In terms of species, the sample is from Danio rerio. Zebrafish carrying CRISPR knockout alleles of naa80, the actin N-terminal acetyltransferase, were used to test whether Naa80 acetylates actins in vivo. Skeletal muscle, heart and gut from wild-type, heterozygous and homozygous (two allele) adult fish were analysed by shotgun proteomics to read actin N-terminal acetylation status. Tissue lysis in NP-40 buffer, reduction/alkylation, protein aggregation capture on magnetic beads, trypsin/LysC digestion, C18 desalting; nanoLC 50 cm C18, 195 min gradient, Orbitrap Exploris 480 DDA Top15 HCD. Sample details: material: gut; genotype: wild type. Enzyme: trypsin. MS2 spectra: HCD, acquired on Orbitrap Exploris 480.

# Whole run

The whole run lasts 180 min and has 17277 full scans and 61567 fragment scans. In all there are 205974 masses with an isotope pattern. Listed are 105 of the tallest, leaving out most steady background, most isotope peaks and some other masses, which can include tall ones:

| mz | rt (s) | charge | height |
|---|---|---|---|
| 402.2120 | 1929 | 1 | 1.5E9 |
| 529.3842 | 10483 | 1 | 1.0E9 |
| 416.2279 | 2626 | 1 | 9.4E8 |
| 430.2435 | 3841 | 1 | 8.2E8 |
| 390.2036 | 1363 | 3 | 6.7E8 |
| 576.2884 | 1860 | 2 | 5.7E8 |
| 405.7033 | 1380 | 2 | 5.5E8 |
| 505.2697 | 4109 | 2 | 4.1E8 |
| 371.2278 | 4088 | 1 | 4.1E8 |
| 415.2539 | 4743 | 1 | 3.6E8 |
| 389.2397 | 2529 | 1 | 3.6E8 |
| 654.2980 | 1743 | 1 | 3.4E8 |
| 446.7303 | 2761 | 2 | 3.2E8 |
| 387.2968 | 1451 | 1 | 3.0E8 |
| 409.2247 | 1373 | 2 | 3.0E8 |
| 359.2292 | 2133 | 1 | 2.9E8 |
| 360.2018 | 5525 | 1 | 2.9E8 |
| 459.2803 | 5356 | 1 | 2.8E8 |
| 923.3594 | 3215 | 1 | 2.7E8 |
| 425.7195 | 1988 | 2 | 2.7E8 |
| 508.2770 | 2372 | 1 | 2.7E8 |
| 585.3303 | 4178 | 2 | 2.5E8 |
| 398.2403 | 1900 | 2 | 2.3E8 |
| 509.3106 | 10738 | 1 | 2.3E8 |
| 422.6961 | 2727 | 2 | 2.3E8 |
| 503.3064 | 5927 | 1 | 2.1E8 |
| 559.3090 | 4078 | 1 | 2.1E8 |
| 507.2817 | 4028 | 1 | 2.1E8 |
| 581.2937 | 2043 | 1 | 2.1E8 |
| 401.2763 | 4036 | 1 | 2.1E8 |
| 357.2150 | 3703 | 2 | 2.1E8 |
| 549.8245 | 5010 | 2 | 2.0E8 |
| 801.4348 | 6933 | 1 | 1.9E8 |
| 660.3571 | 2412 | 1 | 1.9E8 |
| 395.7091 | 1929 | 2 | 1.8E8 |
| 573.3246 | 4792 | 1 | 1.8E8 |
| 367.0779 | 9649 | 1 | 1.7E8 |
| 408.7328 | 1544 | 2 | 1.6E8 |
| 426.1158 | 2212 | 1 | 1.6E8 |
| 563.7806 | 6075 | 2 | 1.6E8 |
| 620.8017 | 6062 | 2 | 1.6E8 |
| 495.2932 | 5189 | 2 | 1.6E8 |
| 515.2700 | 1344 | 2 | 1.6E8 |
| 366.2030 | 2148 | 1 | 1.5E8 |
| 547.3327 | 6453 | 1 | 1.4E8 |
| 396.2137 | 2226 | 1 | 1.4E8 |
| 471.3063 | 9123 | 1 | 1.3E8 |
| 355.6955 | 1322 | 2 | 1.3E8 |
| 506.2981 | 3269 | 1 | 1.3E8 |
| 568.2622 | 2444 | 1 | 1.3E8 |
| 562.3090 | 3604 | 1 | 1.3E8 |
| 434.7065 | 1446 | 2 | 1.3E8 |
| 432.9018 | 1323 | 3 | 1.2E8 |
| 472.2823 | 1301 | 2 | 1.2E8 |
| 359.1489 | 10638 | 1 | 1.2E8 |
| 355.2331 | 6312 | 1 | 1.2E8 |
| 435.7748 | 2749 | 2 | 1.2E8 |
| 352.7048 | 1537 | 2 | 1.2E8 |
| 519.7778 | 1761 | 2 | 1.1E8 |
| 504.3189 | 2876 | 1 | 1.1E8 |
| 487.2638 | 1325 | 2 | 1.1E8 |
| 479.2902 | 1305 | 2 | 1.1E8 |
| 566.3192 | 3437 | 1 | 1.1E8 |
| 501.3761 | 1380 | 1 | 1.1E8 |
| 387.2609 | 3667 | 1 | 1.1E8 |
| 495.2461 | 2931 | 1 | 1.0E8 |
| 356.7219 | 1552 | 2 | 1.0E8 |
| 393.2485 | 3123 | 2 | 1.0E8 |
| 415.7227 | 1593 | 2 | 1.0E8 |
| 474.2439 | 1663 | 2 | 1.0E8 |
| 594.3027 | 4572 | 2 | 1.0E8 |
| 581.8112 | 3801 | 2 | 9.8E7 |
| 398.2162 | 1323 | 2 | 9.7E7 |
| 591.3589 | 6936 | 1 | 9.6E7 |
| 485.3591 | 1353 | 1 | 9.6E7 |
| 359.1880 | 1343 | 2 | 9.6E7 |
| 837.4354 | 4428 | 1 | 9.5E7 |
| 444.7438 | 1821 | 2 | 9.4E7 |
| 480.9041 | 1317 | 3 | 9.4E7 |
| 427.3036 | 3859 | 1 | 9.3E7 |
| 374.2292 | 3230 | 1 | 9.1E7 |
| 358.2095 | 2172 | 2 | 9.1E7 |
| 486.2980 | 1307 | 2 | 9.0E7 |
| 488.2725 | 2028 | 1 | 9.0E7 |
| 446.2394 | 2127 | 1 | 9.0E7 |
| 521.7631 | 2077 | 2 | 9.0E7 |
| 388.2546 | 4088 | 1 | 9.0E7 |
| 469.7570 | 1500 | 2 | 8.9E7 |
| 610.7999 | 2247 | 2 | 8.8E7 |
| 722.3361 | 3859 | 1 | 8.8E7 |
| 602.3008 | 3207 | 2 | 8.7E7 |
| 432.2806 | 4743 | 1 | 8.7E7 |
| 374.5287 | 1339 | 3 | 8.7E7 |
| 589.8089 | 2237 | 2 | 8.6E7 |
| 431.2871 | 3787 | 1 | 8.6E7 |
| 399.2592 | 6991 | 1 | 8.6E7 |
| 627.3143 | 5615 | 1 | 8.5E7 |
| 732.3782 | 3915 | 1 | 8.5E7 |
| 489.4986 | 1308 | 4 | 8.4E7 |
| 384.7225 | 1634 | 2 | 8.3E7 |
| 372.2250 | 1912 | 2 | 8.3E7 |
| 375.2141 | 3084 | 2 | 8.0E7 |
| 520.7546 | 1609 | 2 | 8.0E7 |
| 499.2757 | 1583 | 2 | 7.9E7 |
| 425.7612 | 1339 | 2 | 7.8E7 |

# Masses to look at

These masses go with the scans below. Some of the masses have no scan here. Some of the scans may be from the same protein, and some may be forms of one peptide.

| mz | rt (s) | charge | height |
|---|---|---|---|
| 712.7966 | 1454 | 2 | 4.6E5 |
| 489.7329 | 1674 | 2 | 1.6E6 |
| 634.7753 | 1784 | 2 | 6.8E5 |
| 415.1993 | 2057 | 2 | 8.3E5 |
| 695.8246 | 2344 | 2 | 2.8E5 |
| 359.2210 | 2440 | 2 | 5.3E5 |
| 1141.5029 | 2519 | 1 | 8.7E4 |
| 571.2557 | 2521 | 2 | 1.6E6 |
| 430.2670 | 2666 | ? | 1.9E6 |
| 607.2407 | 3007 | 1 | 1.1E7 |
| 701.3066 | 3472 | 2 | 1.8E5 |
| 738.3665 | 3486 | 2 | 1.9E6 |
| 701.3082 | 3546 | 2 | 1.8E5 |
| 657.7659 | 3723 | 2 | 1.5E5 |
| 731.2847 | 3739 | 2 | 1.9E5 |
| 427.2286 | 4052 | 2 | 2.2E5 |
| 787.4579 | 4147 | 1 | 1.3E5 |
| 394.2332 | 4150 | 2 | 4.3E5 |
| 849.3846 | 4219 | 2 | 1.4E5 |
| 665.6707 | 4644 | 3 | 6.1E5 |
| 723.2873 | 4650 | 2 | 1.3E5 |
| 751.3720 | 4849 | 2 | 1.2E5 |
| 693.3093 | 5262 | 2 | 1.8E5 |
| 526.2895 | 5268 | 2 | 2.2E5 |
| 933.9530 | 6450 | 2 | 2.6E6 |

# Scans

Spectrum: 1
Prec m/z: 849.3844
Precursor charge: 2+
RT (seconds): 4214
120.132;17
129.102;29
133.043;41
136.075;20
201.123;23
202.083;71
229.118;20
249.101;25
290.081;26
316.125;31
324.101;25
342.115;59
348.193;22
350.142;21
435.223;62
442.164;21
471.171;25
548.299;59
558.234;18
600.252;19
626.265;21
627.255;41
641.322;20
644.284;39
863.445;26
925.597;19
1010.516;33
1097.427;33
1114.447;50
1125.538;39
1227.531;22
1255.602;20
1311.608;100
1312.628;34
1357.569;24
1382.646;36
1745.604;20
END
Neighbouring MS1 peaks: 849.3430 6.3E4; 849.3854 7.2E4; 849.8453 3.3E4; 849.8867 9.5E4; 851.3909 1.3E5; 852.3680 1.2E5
Likeliest peptide: SNNAGEDFDTVLSSNK [99%]
Explained peaks:
348.193 → y(3)
435.223 → y(4)
548.299 → y(5)
863.445 → y(8)
1010.516 → y(9)
1125.538 → y(10)
1311.608 → y(12)
1382.646 → y(13)
202.083 → b(2)
316.125 → b(3)
129.102 → y(1)-H2O

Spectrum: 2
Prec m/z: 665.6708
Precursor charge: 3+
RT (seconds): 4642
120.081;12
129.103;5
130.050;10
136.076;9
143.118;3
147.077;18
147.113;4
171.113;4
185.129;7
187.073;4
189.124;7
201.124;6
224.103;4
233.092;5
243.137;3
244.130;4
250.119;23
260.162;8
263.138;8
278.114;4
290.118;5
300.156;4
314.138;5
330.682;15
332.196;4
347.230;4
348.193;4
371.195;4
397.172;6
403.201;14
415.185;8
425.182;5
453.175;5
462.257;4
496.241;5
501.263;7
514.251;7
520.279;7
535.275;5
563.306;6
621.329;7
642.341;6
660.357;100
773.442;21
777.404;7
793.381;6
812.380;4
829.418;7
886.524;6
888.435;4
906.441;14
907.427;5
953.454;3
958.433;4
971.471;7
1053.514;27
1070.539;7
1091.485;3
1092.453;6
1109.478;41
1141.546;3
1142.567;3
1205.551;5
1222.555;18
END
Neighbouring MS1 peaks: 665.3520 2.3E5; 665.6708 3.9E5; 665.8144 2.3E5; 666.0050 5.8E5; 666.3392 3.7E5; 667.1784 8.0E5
Likeliest peptide: KDYLTGDNSDIIPTDTVK [99%]
Explained peaks:
147.113 → y(1)
347.230 → y(3)
462.257 → y(4)
563.306 → y(5)
660.357 → y(6)
330.682 → y(6)++
773.442 → y(7)
886.524 → y(8)
244.130 → b(2)
520.279 → b(4)
621.329 → b(5)
793.381 → b(7)
907.427 → b(8)
1109.478 → b(10)
1222.555 → b(11)
129.103 → y(1)-H2O
642.341 → y(6)-H2O
1092.453 → b(10)-NH3
1205.551 → b(11)-NH3
201.124 → int. TV
314.138 → int. PTD
415.185 → int. PTDT
514.251 → int. PTDTV
136.076 → immonium Y

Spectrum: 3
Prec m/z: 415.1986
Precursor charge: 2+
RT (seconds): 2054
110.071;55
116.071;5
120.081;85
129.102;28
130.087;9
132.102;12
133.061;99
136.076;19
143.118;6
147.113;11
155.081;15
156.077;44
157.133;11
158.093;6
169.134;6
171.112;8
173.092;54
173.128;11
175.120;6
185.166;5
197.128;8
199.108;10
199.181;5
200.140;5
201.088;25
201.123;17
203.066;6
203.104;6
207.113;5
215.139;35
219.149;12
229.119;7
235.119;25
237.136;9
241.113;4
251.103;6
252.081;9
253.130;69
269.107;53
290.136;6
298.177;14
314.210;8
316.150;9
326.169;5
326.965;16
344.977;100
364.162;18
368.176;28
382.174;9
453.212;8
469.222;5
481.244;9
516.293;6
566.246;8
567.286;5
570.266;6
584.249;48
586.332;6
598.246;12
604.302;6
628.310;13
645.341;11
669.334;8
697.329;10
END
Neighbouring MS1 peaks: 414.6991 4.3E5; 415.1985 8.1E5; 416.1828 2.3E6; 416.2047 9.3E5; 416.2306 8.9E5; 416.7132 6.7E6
Likeliest peptide: MHVTDLN [95%]
Explained peaks:
133.061 → y(1)
269.107 → b(2)
368.176 → b(3)
469.222 → b(4)
584.249 → b(5)
697.329 → b(6)
229.119 → y(2)-NH3
566.246 → b(5)-H2O
241.113 → a(2)
316.150 → int. VTD
453.212 → int. HVTD
110.071 → immonium H

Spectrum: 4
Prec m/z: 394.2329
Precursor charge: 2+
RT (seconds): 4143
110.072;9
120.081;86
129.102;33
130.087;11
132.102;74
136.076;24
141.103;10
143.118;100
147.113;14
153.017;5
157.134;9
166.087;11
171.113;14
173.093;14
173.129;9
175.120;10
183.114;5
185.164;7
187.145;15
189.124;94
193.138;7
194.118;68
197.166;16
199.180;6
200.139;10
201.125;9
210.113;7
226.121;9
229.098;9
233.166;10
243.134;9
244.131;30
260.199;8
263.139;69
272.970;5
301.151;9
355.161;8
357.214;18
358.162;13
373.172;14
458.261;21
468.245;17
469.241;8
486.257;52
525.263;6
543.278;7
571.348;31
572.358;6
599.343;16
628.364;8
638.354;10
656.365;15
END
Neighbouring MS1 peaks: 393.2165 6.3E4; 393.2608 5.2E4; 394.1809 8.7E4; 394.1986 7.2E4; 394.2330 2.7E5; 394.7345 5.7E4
Likeliest peptide: KDELIGI [98%]
Explained peaks:
132.102 → y(1)
189.124 → y(2)
244.131 → b(2)
373.172 → b(3)
486.257 → b(4)
599.343 → b(5)
656.365 → b(6)
171.113 → y(2)-H2O
226.121 → b(2)-H2O
355.161 → b(3)-H2O
468.245 → b(4)-H2O
638.354 → b(6)-H2O
458.261 → a(4)
571.348 → a(5)
628.364 → a(6)
358.162 → int. DEL

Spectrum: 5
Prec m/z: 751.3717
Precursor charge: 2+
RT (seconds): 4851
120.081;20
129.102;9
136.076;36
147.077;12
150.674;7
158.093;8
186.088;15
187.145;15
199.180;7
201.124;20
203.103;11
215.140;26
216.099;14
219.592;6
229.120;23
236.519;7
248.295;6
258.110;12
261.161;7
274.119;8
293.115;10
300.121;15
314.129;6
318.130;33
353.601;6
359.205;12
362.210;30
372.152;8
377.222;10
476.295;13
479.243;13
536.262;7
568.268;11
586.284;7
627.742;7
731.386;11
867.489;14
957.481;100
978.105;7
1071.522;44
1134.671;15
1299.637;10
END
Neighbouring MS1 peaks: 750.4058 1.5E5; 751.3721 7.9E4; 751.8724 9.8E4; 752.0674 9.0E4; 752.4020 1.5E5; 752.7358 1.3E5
Likeliest peptide: TTDINPEC[Carbamidomethyl]LVSPR [99%]
Explained peaks:
359.205 → y(3)
731.386 → y(6)
957.481 → y(8)
479.243 → y(8)++
1071.522 → y(9)
536.262 → y(9)++
1299.637 → y(11)
203.103 → b(2)
318.130 → b(3)
158.093 → y(1)-NH3
300.121 → b(3)-H2O
201.124 → int. DI-CO
229.120 → int. DI
274.119 → int. C[Carbamidomethyl]L

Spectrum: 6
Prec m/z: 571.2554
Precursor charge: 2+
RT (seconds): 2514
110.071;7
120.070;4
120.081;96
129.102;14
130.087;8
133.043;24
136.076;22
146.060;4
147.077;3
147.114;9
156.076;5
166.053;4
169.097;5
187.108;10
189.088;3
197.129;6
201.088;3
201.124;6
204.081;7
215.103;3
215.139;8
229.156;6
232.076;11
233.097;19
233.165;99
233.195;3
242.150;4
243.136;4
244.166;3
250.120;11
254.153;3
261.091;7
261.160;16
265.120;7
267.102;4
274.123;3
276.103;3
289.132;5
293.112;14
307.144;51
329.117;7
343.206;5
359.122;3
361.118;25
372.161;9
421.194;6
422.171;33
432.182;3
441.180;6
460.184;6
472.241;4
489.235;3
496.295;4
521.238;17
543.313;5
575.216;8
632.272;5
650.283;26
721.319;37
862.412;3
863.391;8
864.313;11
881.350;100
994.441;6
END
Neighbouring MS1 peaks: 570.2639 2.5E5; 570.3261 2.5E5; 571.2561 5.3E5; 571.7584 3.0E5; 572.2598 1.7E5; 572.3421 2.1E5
Likeliest peptide: FIC[Carbamidomethyl]AEVDC[Carbamidomethyl]K [99%]
Explained peaks:
147.114 → y(1)
307.144 → y(2)
422.171 → y(3)
521.238 → y(4)
650.283 → y(5)
721.319 → y(6)
881.350 → y(7)
441.180 → y(7)++
994.441 → y(8)
261.160 → b(2)
421.194 → b(3)
129.102 → y(1)-H2O
130.087 → y(1)-NH3
289.132 → y(2)-H2O
632.272 → y(5)-H2O
233.165 → a(2)
187.108 → int. VD-CO
201.088 → int. AE
204.081 → int. C[Carbamidomethyl]A-CO
215.103 → int. VD
232.076 → int. C[Carbamidomethyl]A
274.123 → int. IC[Carbamidomethyl]
361.118 → int. C[Carbamidomethyl]AE
460.184 → int. C[Carbamidomethyl]AEV
120.081 → immonium F
133.043 → immonium C(cam)

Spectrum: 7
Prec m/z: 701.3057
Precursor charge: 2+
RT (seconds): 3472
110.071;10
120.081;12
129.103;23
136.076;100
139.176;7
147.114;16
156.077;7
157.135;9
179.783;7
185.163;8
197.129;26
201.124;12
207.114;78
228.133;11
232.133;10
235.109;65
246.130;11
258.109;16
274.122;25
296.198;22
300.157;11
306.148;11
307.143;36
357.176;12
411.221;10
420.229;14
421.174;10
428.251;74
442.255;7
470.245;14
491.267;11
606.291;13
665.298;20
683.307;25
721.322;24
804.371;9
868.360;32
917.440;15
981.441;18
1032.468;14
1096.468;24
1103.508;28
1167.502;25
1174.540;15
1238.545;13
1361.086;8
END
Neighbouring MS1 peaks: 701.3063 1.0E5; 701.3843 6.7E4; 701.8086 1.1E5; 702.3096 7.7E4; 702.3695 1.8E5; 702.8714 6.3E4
Likeliest peptide: YAADLM[Oxidation]DDALC[Carbamidomethyl]K [99%]
Explained peaks:
147.114 → y(1)
307.143 → y(2)
420.229 → y(3)
491.267 → y(4)
606.291 → y(5)
721.322 → y(6)
868.360 → y(7)
981.441 → y(8)
1096.468 → y(9)
1167.502 → y(10)
1238.545 → y(11)
235.109 → b(2)
306.148 → b(3)
421.174 → b(4)
129.103 → y(1)-H2O
917.440 → y(8)-CH4SO
1032.468 → y(9)-CH4SO
1103.508 → y(10)-CH4SO
1174.540 → y(11)-CH4SO
207.114 → a(2)
246.130 → int. LC[Carbamidomethyl]-CO
258.109 → int. AAD
274.122 → int. LC[Carbamidomethyl]
300.157 → int. ADL
136.076 → immonium Y

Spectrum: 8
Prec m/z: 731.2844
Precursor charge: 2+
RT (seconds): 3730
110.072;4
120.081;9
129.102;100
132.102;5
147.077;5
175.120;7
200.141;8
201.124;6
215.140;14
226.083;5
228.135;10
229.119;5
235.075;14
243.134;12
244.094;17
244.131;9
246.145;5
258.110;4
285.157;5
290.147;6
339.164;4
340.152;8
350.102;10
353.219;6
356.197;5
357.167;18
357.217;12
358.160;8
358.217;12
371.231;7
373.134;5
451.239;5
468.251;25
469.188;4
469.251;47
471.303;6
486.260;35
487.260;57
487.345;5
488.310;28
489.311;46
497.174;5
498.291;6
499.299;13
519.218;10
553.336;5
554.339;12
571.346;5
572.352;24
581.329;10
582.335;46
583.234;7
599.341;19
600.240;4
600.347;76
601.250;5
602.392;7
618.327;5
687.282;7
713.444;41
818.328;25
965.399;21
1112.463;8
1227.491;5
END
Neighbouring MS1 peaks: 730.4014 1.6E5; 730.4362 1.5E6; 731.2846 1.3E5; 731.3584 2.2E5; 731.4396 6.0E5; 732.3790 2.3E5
Likeliest peptide: M[Oxidation]SDFFSPDNDDR [90%]
Explained peaks:
175.120 → y(1)
290.147 → y(2)
519.218 → y(4)
818.328 → y(7)
965.399 → y(8)
1112.463 → y(9)
1227.491 → y(10)
235.075 → b(2)
350.102 → b(3)
497.174 → b(4)
120.081 → immonium F

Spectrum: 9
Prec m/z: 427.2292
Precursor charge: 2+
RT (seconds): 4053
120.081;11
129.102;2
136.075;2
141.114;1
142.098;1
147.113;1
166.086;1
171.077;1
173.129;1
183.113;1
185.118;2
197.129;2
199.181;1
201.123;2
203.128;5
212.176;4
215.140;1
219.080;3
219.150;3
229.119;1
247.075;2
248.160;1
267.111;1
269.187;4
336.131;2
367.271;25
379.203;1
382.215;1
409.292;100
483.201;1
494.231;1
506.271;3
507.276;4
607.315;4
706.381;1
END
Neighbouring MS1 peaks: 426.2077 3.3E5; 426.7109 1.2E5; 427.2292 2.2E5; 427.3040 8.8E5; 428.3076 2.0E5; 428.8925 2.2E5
Likeliest peptide: FVIDMTK [90%]
Explained peaks:
147.113 → y(1)
248.160 → y(2)
379.203 → y(3)
494.231 → y(4)
607.315 → y(5)
706.381 → y(6)
129.102 → y(1)-H2O
219.150 → a(2)
120.081 → immonium F

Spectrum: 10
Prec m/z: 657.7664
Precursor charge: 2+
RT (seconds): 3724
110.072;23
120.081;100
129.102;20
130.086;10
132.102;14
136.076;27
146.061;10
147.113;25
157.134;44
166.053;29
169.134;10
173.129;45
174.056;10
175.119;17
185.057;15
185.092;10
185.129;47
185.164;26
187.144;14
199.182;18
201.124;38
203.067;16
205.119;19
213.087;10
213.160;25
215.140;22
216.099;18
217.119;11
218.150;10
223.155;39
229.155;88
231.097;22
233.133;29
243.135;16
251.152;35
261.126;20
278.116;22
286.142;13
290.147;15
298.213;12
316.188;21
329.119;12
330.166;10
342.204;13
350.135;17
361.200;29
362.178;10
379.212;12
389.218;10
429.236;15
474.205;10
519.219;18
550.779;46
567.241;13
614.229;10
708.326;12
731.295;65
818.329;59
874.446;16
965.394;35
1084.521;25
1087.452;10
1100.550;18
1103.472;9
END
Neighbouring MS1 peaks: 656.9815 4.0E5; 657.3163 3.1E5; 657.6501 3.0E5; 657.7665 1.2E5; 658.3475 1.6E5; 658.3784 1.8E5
Relative to scan 8, this peptide measures about 147.04 Da lighter. Recurring here: scan 8's y(1), y(2), y(4), y(7) and y(8). Shifted by that mass: that scan's b(3) to 203.067 (b(2) here), b(4) to 350.135 (b(3) here).
Likeliest peptide: SDFFSPDNDDR [99%]
Explained peaks:
175.119 → y(1)
290.147 → y(2)
519.219 → y(4)
731.295 → y(6)
818.329 → y(7)
965.394 → y(8)
203.067 → b(2)
350.135 → b(3)
474.205 → y(8)-H2O++
185.057 → b(2)-H2O
120.081 → immonium F

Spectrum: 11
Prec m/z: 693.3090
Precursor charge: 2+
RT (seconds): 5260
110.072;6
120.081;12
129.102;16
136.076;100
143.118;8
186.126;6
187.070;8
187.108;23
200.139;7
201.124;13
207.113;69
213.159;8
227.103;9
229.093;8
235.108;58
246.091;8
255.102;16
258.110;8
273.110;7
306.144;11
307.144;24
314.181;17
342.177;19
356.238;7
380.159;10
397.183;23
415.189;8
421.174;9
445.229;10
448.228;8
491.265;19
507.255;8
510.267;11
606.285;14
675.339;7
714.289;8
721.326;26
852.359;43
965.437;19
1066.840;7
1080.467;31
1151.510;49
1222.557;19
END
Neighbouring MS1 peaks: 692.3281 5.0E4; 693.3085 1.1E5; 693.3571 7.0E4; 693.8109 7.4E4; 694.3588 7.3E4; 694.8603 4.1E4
Against scan 7, this peptide measures about 15.99 Da lighter. Shared peaks include that scan's b(2), b(3), b(4), y(2), y(4), y(5) and y(6). Shifted by that mass: scan 7's y(7) to 852.359, y(8) to 965.437, y(9) to 1080.467, y(10) to 1151.510, y(11) to 1222.557.
Likeliest peptide: YAADLMDDALC[Carbamidomethyl]K [99%]
Explained peaks:
307.144 → y(2)
491.265 → y(4)
606.285 → y(5)
721.326 → y(6)
852.359 → y(7)
965.437 → y(8)
1080.467 → y(9)
1151.510 → y(10)
1222.557 → y(11)
235.108 → b(2)
306.144 → b(3)
421.174 → b(4)
129.102 → y(1)-H2O
207.113 → a(2)
187.070 → int. AD
258.110 → int. AAD
136.076 → immonium Y

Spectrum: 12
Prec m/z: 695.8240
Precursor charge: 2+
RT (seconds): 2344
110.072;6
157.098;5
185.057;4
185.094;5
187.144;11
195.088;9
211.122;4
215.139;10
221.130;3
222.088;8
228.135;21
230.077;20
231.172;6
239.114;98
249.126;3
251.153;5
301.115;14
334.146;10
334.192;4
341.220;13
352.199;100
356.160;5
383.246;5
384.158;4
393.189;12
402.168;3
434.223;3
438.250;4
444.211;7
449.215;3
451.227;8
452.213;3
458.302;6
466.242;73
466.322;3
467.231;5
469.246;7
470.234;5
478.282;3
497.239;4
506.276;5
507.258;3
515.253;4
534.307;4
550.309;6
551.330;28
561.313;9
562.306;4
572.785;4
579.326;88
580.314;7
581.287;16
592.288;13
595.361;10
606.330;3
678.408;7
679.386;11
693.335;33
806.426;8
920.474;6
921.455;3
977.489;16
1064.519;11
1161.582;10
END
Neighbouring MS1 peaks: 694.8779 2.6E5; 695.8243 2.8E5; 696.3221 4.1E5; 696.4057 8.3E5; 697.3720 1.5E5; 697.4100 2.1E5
Likeliest peptide: DNPSGNITGTVC[Carbamidomethyl]R [99%]
Explained peaks:
434.223 → y(3)
592.288 → y(5)
693.335 → y(6)
806.426 → y(7)
920.474 → y(8)
977.489 → y(9)
1064.519 → y(10)
1161.582 → y(11)
581.287 → y(11)++
230.077 → b(2)
452.213 → y(8)-NH3++
572.785 → y(11)-NH3++

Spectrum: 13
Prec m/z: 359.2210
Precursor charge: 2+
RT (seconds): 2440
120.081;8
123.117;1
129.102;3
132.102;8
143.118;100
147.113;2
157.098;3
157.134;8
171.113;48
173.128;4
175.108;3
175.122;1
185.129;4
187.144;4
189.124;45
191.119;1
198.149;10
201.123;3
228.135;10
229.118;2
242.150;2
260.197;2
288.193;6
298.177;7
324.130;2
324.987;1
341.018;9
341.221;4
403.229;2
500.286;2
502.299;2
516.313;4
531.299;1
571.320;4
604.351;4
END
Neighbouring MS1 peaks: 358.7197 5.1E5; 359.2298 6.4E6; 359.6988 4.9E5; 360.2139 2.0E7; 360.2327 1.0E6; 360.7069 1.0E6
Likeliest peptide: IGGVMLK [90%]
Explained peaks:
147.113 → y(1)
260.197 → y(2)
604.351 → y(6)
171.113 → b(2)
228.135 → b(3)
129.102 → y(1)-H2O
143.118 → a(2)
157.098 → int. GV

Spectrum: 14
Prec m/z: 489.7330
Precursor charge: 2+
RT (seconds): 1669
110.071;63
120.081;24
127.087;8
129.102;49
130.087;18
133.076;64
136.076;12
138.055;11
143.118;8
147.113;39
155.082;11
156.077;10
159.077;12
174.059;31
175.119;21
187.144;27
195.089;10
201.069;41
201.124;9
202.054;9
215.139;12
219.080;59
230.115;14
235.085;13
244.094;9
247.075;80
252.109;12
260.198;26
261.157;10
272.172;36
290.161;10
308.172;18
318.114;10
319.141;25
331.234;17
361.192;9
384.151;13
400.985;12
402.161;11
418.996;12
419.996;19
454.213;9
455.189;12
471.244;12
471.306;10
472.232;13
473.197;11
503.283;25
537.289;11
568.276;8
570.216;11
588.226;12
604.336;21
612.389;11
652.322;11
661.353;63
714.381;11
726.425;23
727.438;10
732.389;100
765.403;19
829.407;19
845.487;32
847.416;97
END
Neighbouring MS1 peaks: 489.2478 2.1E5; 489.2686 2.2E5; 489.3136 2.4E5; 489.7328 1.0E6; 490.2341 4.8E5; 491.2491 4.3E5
Likeliest peptide: MDAGTGDAIK [99%]
Explained peaks:
147.113 → y(1)
260.198 → y(2)
331.234 → y(3)
503.283 → y(5)
604.336 → y(6)
661.353 → y(7)
732.389 → y(8)
847.416 → y(9)
247.075 → b(2)
318.114 → b(3)
129.102 → y(1)-H2O
130.087 → y(1)-NH3
714.381 → y(8)-H2O
829.407 → y(9)-H2O
219.080 → a(2)
159.077 → int. GT
230.115 → int. AGT
244.094 → int. DAG

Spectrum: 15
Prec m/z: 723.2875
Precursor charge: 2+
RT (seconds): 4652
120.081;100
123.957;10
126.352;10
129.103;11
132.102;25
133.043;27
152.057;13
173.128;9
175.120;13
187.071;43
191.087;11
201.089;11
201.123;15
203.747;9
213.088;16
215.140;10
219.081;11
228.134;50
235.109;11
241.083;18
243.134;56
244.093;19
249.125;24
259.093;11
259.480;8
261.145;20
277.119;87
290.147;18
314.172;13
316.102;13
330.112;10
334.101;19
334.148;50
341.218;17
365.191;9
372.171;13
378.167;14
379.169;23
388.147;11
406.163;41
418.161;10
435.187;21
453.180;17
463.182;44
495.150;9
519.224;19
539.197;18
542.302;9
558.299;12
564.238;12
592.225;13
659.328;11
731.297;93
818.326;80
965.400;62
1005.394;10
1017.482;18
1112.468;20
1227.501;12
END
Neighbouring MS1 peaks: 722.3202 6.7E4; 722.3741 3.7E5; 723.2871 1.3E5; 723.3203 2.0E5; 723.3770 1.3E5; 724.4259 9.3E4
Against scan 8, this peptide measures about 15.99 Da lighter. Shared peaks include that scan's y(1), y(2), y(4), y(7), y(8), y(9) and y(10). Moved by the same mass: that scan's b(2) to 219.081, b(3) to 334.101.
Likeliest peptide: MSDFFSPDNDDR [99%]
Explained peaks:
175.120 → y(1)
290.147 → y(2)
519.224 → y(4)
731.297 → y(6)
818.326 → y(7)
965.400 → y(8)
1112.468 → y(9)
1227.501 → y(10)
219.081 → b(2)
334.101 → b(3)
388.147 → y(3)-NH3
316.102 → b(3)-H2O
191.087 → a(2)
120.081 → immonium F

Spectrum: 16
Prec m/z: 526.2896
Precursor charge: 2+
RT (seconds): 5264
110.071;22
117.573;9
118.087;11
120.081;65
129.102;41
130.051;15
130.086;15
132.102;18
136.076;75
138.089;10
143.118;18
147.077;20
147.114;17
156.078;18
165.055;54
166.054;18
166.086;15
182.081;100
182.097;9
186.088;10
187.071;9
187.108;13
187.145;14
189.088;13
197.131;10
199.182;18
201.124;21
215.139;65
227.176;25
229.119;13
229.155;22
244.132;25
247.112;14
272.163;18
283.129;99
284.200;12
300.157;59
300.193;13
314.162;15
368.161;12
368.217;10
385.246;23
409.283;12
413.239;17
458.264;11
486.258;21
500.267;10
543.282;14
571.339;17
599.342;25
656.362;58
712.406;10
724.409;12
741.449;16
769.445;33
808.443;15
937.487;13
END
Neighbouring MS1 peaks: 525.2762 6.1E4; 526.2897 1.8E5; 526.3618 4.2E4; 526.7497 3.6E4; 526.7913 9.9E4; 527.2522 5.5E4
Against scan 4, the neutral mass is about 264.11 Da heavier. Recurring here: that scan's b(2), b(4), b(5) and b(6).
Likeliest peptide: KDELIGITY [99%]
Explained peaks:
182.081 → y(1)
283.129 → y(2)
808.443 → y(7)
244.132 → b(2)
486.258 → b(4)
599.342 → b(5)
656.362 → b(6)
769.445 → b(7)
458.264 → a(4)
741.449 → a(7)
272.163 → int. GIT
284.200 → int. LIG
385.246 → int. IGIT
413.239 → int. ELIG
136.076 → immonium Y

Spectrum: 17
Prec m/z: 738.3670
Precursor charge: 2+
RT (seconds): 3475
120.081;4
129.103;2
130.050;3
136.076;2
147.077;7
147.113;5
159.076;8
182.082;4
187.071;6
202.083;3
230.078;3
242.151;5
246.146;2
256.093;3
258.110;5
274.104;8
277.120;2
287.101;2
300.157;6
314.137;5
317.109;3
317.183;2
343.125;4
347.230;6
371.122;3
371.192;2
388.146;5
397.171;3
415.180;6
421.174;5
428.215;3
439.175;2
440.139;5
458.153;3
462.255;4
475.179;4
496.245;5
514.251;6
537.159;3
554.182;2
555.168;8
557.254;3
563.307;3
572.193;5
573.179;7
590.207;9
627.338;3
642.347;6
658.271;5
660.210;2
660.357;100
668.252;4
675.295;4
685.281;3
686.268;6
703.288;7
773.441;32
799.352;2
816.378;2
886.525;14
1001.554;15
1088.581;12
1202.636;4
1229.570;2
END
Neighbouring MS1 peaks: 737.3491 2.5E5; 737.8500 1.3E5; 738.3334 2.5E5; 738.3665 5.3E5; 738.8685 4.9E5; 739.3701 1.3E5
Against scan 2, the neutral mass is about 519.27 Da lighter. The peaks in common include that scan's y(1), y(3), y(4), y(5), y(6), y(7) and y(8). Moved by the same mass: that scan's b(7) to 274.104 (b(3) here), b(8) to 388.146 (b(4) here), b(10) to 590.207 (b(6) here), b(11) to 703.288 (b(7) here).
Likeliest peptide: TGDNSDIIPTDTVK [99%]
Explained peaks:
147.113 → y(1)
347.230 → y(3)
462.255 → y(4)
563.307 → y(5)
660.357 → y(6)
773.441 → y(7)
886.525 → y(8)
1001.554 → y(9)
1088.581 → y(10)
1202.636 → y(11)
159.076 → b(2)
274.104 → b(3)
388.146 → b(4)
475.179 → b(5)
590.207 → b(6)
703.288 → b(7)
816.378 → b(8)
129.103 → y(1)-H2O
642.347 → y(6)-H2O
256.093 → b(3)-H2O
371.122 → b(4)-NH3
458.153 → b(5)-NH3
572.193 → b(6)-H2O
573.179 → b(6)-NH3
685.281 → b(7)-H2O
686.268 → b(7)-NH3
799.352 → b(8)-NH3
675.295 → a(7)
202.083 → int. NS
230.078 → int. DN
287.101 → int. GDN
314.137 → int. PTD
317.109 → int. DNS
415.180 → int. PTDT
514.251 → int. PTDTV

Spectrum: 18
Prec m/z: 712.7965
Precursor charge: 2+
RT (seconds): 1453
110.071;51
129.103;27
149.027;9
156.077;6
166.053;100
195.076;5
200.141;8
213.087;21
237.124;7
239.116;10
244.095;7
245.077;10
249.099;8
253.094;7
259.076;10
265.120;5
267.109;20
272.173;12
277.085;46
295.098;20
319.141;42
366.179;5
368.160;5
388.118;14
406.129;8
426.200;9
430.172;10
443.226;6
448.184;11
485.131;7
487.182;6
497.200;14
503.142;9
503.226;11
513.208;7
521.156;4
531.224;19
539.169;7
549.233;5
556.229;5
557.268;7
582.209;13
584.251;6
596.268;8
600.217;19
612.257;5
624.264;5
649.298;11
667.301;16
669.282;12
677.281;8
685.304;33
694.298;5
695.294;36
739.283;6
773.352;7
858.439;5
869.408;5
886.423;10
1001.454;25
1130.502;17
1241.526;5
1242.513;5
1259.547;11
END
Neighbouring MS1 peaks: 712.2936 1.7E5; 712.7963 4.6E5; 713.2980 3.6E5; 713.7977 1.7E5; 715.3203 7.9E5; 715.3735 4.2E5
Likeliest peptide: AKDQNESLDEEM[Oxidation] [99%]
Explained peaks:
166.053 → y(1)
295.098 → y(2)
539.169 → y(4)
739.283 → y(6)
677.281 → y(11)++
200.141 → b(2)
443.226 → b(4)
557.268 → b(5)
773.352 → b(7)
886.423 → b(8)
1001.454 → b(9)
1130.502 → b(10)
1259.547 → b(11)
277.085 → y(2)-H2O
406.129 → y(3)-H2O
521.156 → y(4)-H2O
426.200 → b(4)-NH3
669.282 → b(6)-NH3
869.408 → b(8)-NH3
1241.526 → b(11)-H2O
1242.513 → b(11)-NH3
858.439 → a(8)
487.182 → int. DQNE

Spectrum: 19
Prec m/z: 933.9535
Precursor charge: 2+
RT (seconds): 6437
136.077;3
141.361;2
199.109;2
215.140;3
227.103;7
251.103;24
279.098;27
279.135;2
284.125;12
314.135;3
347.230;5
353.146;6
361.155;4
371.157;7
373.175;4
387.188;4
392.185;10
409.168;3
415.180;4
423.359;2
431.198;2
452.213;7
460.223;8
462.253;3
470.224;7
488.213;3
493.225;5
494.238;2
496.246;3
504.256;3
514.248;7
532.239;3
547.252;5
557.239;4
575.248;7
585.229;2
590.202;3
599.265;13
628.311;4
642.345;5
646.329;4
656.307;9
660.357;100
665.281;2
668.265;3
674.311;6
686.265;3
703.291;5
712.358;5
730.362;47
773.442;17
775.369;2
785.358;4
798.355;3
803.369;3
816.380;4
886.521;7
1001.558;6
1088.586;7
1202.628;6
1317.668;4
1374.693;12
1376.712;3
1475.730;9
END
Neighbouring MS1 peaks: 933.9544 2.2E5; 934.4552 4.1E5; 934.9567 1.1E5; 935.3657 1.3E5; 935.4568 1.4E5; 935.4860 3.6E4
Against scan 2, the neutral mass is about 128.10 Da lighter. Recurring here: scan 2's y(3), y(4), y(6), y(7) and y(8). Shifted by that mass: that scan's b(4) to 392.185 (b(3) here), b(5) to 493.225 (b(4) here), b(7) to 665.281 (b(6) here).
Likeliest peptide: DYLTGDNSDIIPTDTVK [99%]
Explained peaks:
347.230 → y(3)
462.253 → y(4)
660.357 → y(6)
773.442 → y(7)
886.521 → y(8)
1001.558 → y(9)
1088.586 → y(10)
1202.628 → y(11)
1317.668 → y(12)
1374.693 → y(13)
1475.730 → y(14)
279.098 → b(2)
392.185 → b(3)
493.225 → b(4)
665.281 → b(6)
642.345 → y(6)-H2O
532.239 → b(5)-H2O
251.103 → a(2)
199.109 → int. PT
215.140 → int. LT
314.135 → int. PTD
387.188 → int. LTGD
415.180 → int. PTDT
514.248 → int. PTDTV
136.077 → immonium Y

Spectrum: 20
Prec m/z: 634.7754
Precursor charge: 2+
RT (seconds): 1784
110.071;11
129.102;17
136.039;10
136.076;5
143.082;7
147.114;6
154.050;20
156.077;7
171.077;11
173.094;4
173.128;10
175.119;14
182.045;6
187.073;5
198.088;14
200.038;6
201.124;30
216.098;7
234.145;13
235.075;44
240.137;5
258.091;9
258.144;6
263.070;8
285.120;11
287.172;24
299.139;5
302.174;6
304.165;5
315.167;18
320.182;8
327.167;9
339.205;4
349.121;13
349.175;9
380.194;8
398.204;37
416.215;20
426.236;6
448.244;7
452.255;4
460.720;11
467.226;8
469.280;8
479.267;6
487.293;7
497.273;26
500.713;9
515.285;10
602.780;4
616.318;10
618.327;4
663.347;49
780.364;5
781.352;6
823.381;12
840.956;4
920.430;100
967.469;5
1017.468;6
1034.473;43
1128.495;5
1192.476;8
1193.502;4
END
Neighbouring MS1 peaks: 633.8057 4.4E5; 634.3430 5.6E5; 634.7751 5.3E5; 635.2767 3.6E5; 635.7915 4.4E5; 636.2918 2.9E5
Likeliest peptide: SM[Oxidation]NPC[Carbamidomethyl]PVYER [99%]
Explained peaks:
175.119 → y(1)
304.165 → y(2)
467.226 → y(3)
663.347 → y(5)
823.381 → y(6)
920.430 → y(7)
460.720 → y(7)++
1034.473 → y(8)
235.075 → b(2)
349.121 → b(3)
171.077 → b(2)-CH4SO
285.120 → b(3)-CH4SO
136.076 → immonium Y

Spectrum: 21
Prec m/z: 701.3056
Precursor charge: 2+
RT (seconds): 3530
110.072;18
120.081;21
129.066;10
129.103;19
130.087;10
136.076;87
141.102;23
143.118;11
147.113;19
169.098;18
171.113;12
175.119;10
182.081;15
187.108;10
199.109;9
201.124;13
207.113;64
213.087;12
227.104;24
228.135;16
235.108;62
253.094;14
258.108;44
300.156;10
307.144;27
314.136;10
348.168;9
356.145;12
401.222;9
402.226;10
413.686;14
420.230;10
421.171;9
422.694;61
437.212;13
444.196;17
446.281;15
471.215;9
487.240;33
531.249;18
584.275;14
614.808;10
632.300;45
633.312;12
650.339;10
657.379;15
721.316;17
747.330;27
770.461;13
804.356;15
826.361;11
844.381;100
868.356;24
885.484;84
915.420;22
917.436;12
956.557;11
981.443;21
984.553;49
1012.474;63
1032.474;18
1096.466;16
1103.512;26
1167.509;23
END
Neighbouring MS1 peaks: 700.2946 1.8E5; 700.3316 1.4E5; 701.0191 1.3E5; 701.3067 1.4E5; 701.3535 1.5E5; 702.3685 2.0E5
Same precursor as scan 7. The peaks in common include scan 7's y(1), y(2), y(3), y(6), y(7), y(8), y(9) and y(10).
Likeliest peptide: YAADLM[Oxidation]DDALC[Carbamidomethyl]K [99%]
Explained peaks:
147.113 → y(1)
307.144 → y(2)
420.230 → y(3)
721.316 → y(6)
868.356 → y(7)
981.443 → y(8)
1096.466 → y(9)
1167.509 → y(10)
235.108 → b(2)
421.171 → b(4)
129.103 → y(1)-H2O
130.087 → y(1)-NH3
804.356 → y(7)-CH4SO
917.436 → y(8)-CH4SO
1032.474 → y(9)-CH4SO
1103.512 → y(10)-CH4SO
207.113 → a(2)
258.108 → int. AAD
300.156 → int. ADL
136.076 → immonium Y

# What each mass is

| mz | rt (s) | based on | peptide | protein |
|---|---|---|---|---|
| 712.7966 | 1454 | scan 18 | AKDQNESLDEEM[Oxidation] | fermt2 |
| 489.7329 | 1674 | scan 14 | MDAGTGDAIK | fermt2 |
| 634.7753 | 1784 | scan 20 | SM[Oxidation]NPC[Carbamidomethyl]PVYER | neu3.4 |
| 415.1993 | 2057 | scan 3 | MHVTDLN | fermt2 |
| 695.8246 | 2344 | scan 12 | DNPSGNITGTVC[Carbamidomethyl]R | uox |
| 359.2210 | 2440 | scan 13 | IGGVMLK | fermt2 |
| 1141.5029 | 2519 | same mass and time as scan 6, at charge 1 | FIC[Carbamidomethyl]AEVDC[Carbamidomethyl]K | fermt2 |
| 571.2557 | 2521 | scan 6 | FIC[Carbamidomethyl]AEVDC[Carbamidomethyl]K | fermt2 |
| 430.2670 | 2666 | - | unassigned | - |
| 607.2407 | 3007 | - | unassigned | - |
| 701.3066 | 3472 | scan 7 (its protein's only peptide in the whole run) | YAADLM[Oxidation]DDALC[Carbamidomethyl]K | acoxl (rests on one peptide) |
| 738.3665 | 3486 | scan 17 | TGDNSDIIPTDTVK | uox |
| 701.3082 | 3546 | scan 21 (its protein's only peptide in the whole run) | YAADLM[Oxidation]DDALC[Carbamidomethyl]K | acoxl (rests on one peptide) |
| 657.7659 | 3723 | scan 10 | SDFFSPDNDDR | macrod2 |
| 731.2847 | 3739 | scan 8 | M[Oxidation]SDFFSPDNDDR | macrod2 |
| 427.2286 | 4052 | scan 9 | FVIDMTK | uox |
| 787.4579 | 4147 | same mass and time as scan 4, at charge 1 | KDELIGI | fermt2 |
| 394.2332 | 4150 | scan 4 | KDELIGI | fermt2 |
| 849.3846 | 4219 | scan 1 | SNNAGEDFDTVLSSNK | neu3.4 |
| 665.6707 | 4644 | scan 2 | KDYLTGDNSDIIPTDTVK | uox |
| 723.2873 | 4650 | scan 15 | MSDFFSPDNDDR | macrod2 |
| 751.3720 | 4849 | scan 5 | TTDINPEC[Carbamidomethyl]LVSPR | fermt2 |
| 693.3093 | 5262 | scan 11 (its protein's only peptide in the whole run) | YAADLMDDALC[Carbamidomethyl]K | acoxl (rests on one peptide) |
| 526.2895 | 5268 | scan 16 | KDELIGITY | fermt2 |
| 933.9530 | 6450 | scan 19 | DYLTGDNSDIIPTDTVK | uox |

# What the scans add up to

- Scans 1 and 20: 2 peptides of Uncharacterized protein isoform X1 (neu3.4, A0AC58IA72). These scans cover residues 121-130 and 292-307 of its 414 residues.
- Scans 2, 9, 12, 17 and 19: 5 peptides of Uricase (uox, Q6DG85). These scans cover residues 50-67, 260-266 and 280-292 of its 298 residues.
- Scans 3, 4, 5, 6, 13, 14, 16 and 18: 8 peptides of Fermitin family homolog 2 (fermt2, F1Q8X5). These scans cover residues 22-28, 41-47, 510-522, 586-594, 600-609, 640-648 and 664-675 of its 684 residues.
- Scans 8, 10 and 15: 2 peptides of ADP-ribose glycohydrolase MACROD2 isoform X1 (macrod2, A0A8M6Z9J2). These scans cover residues 227-238 of its 464 residues.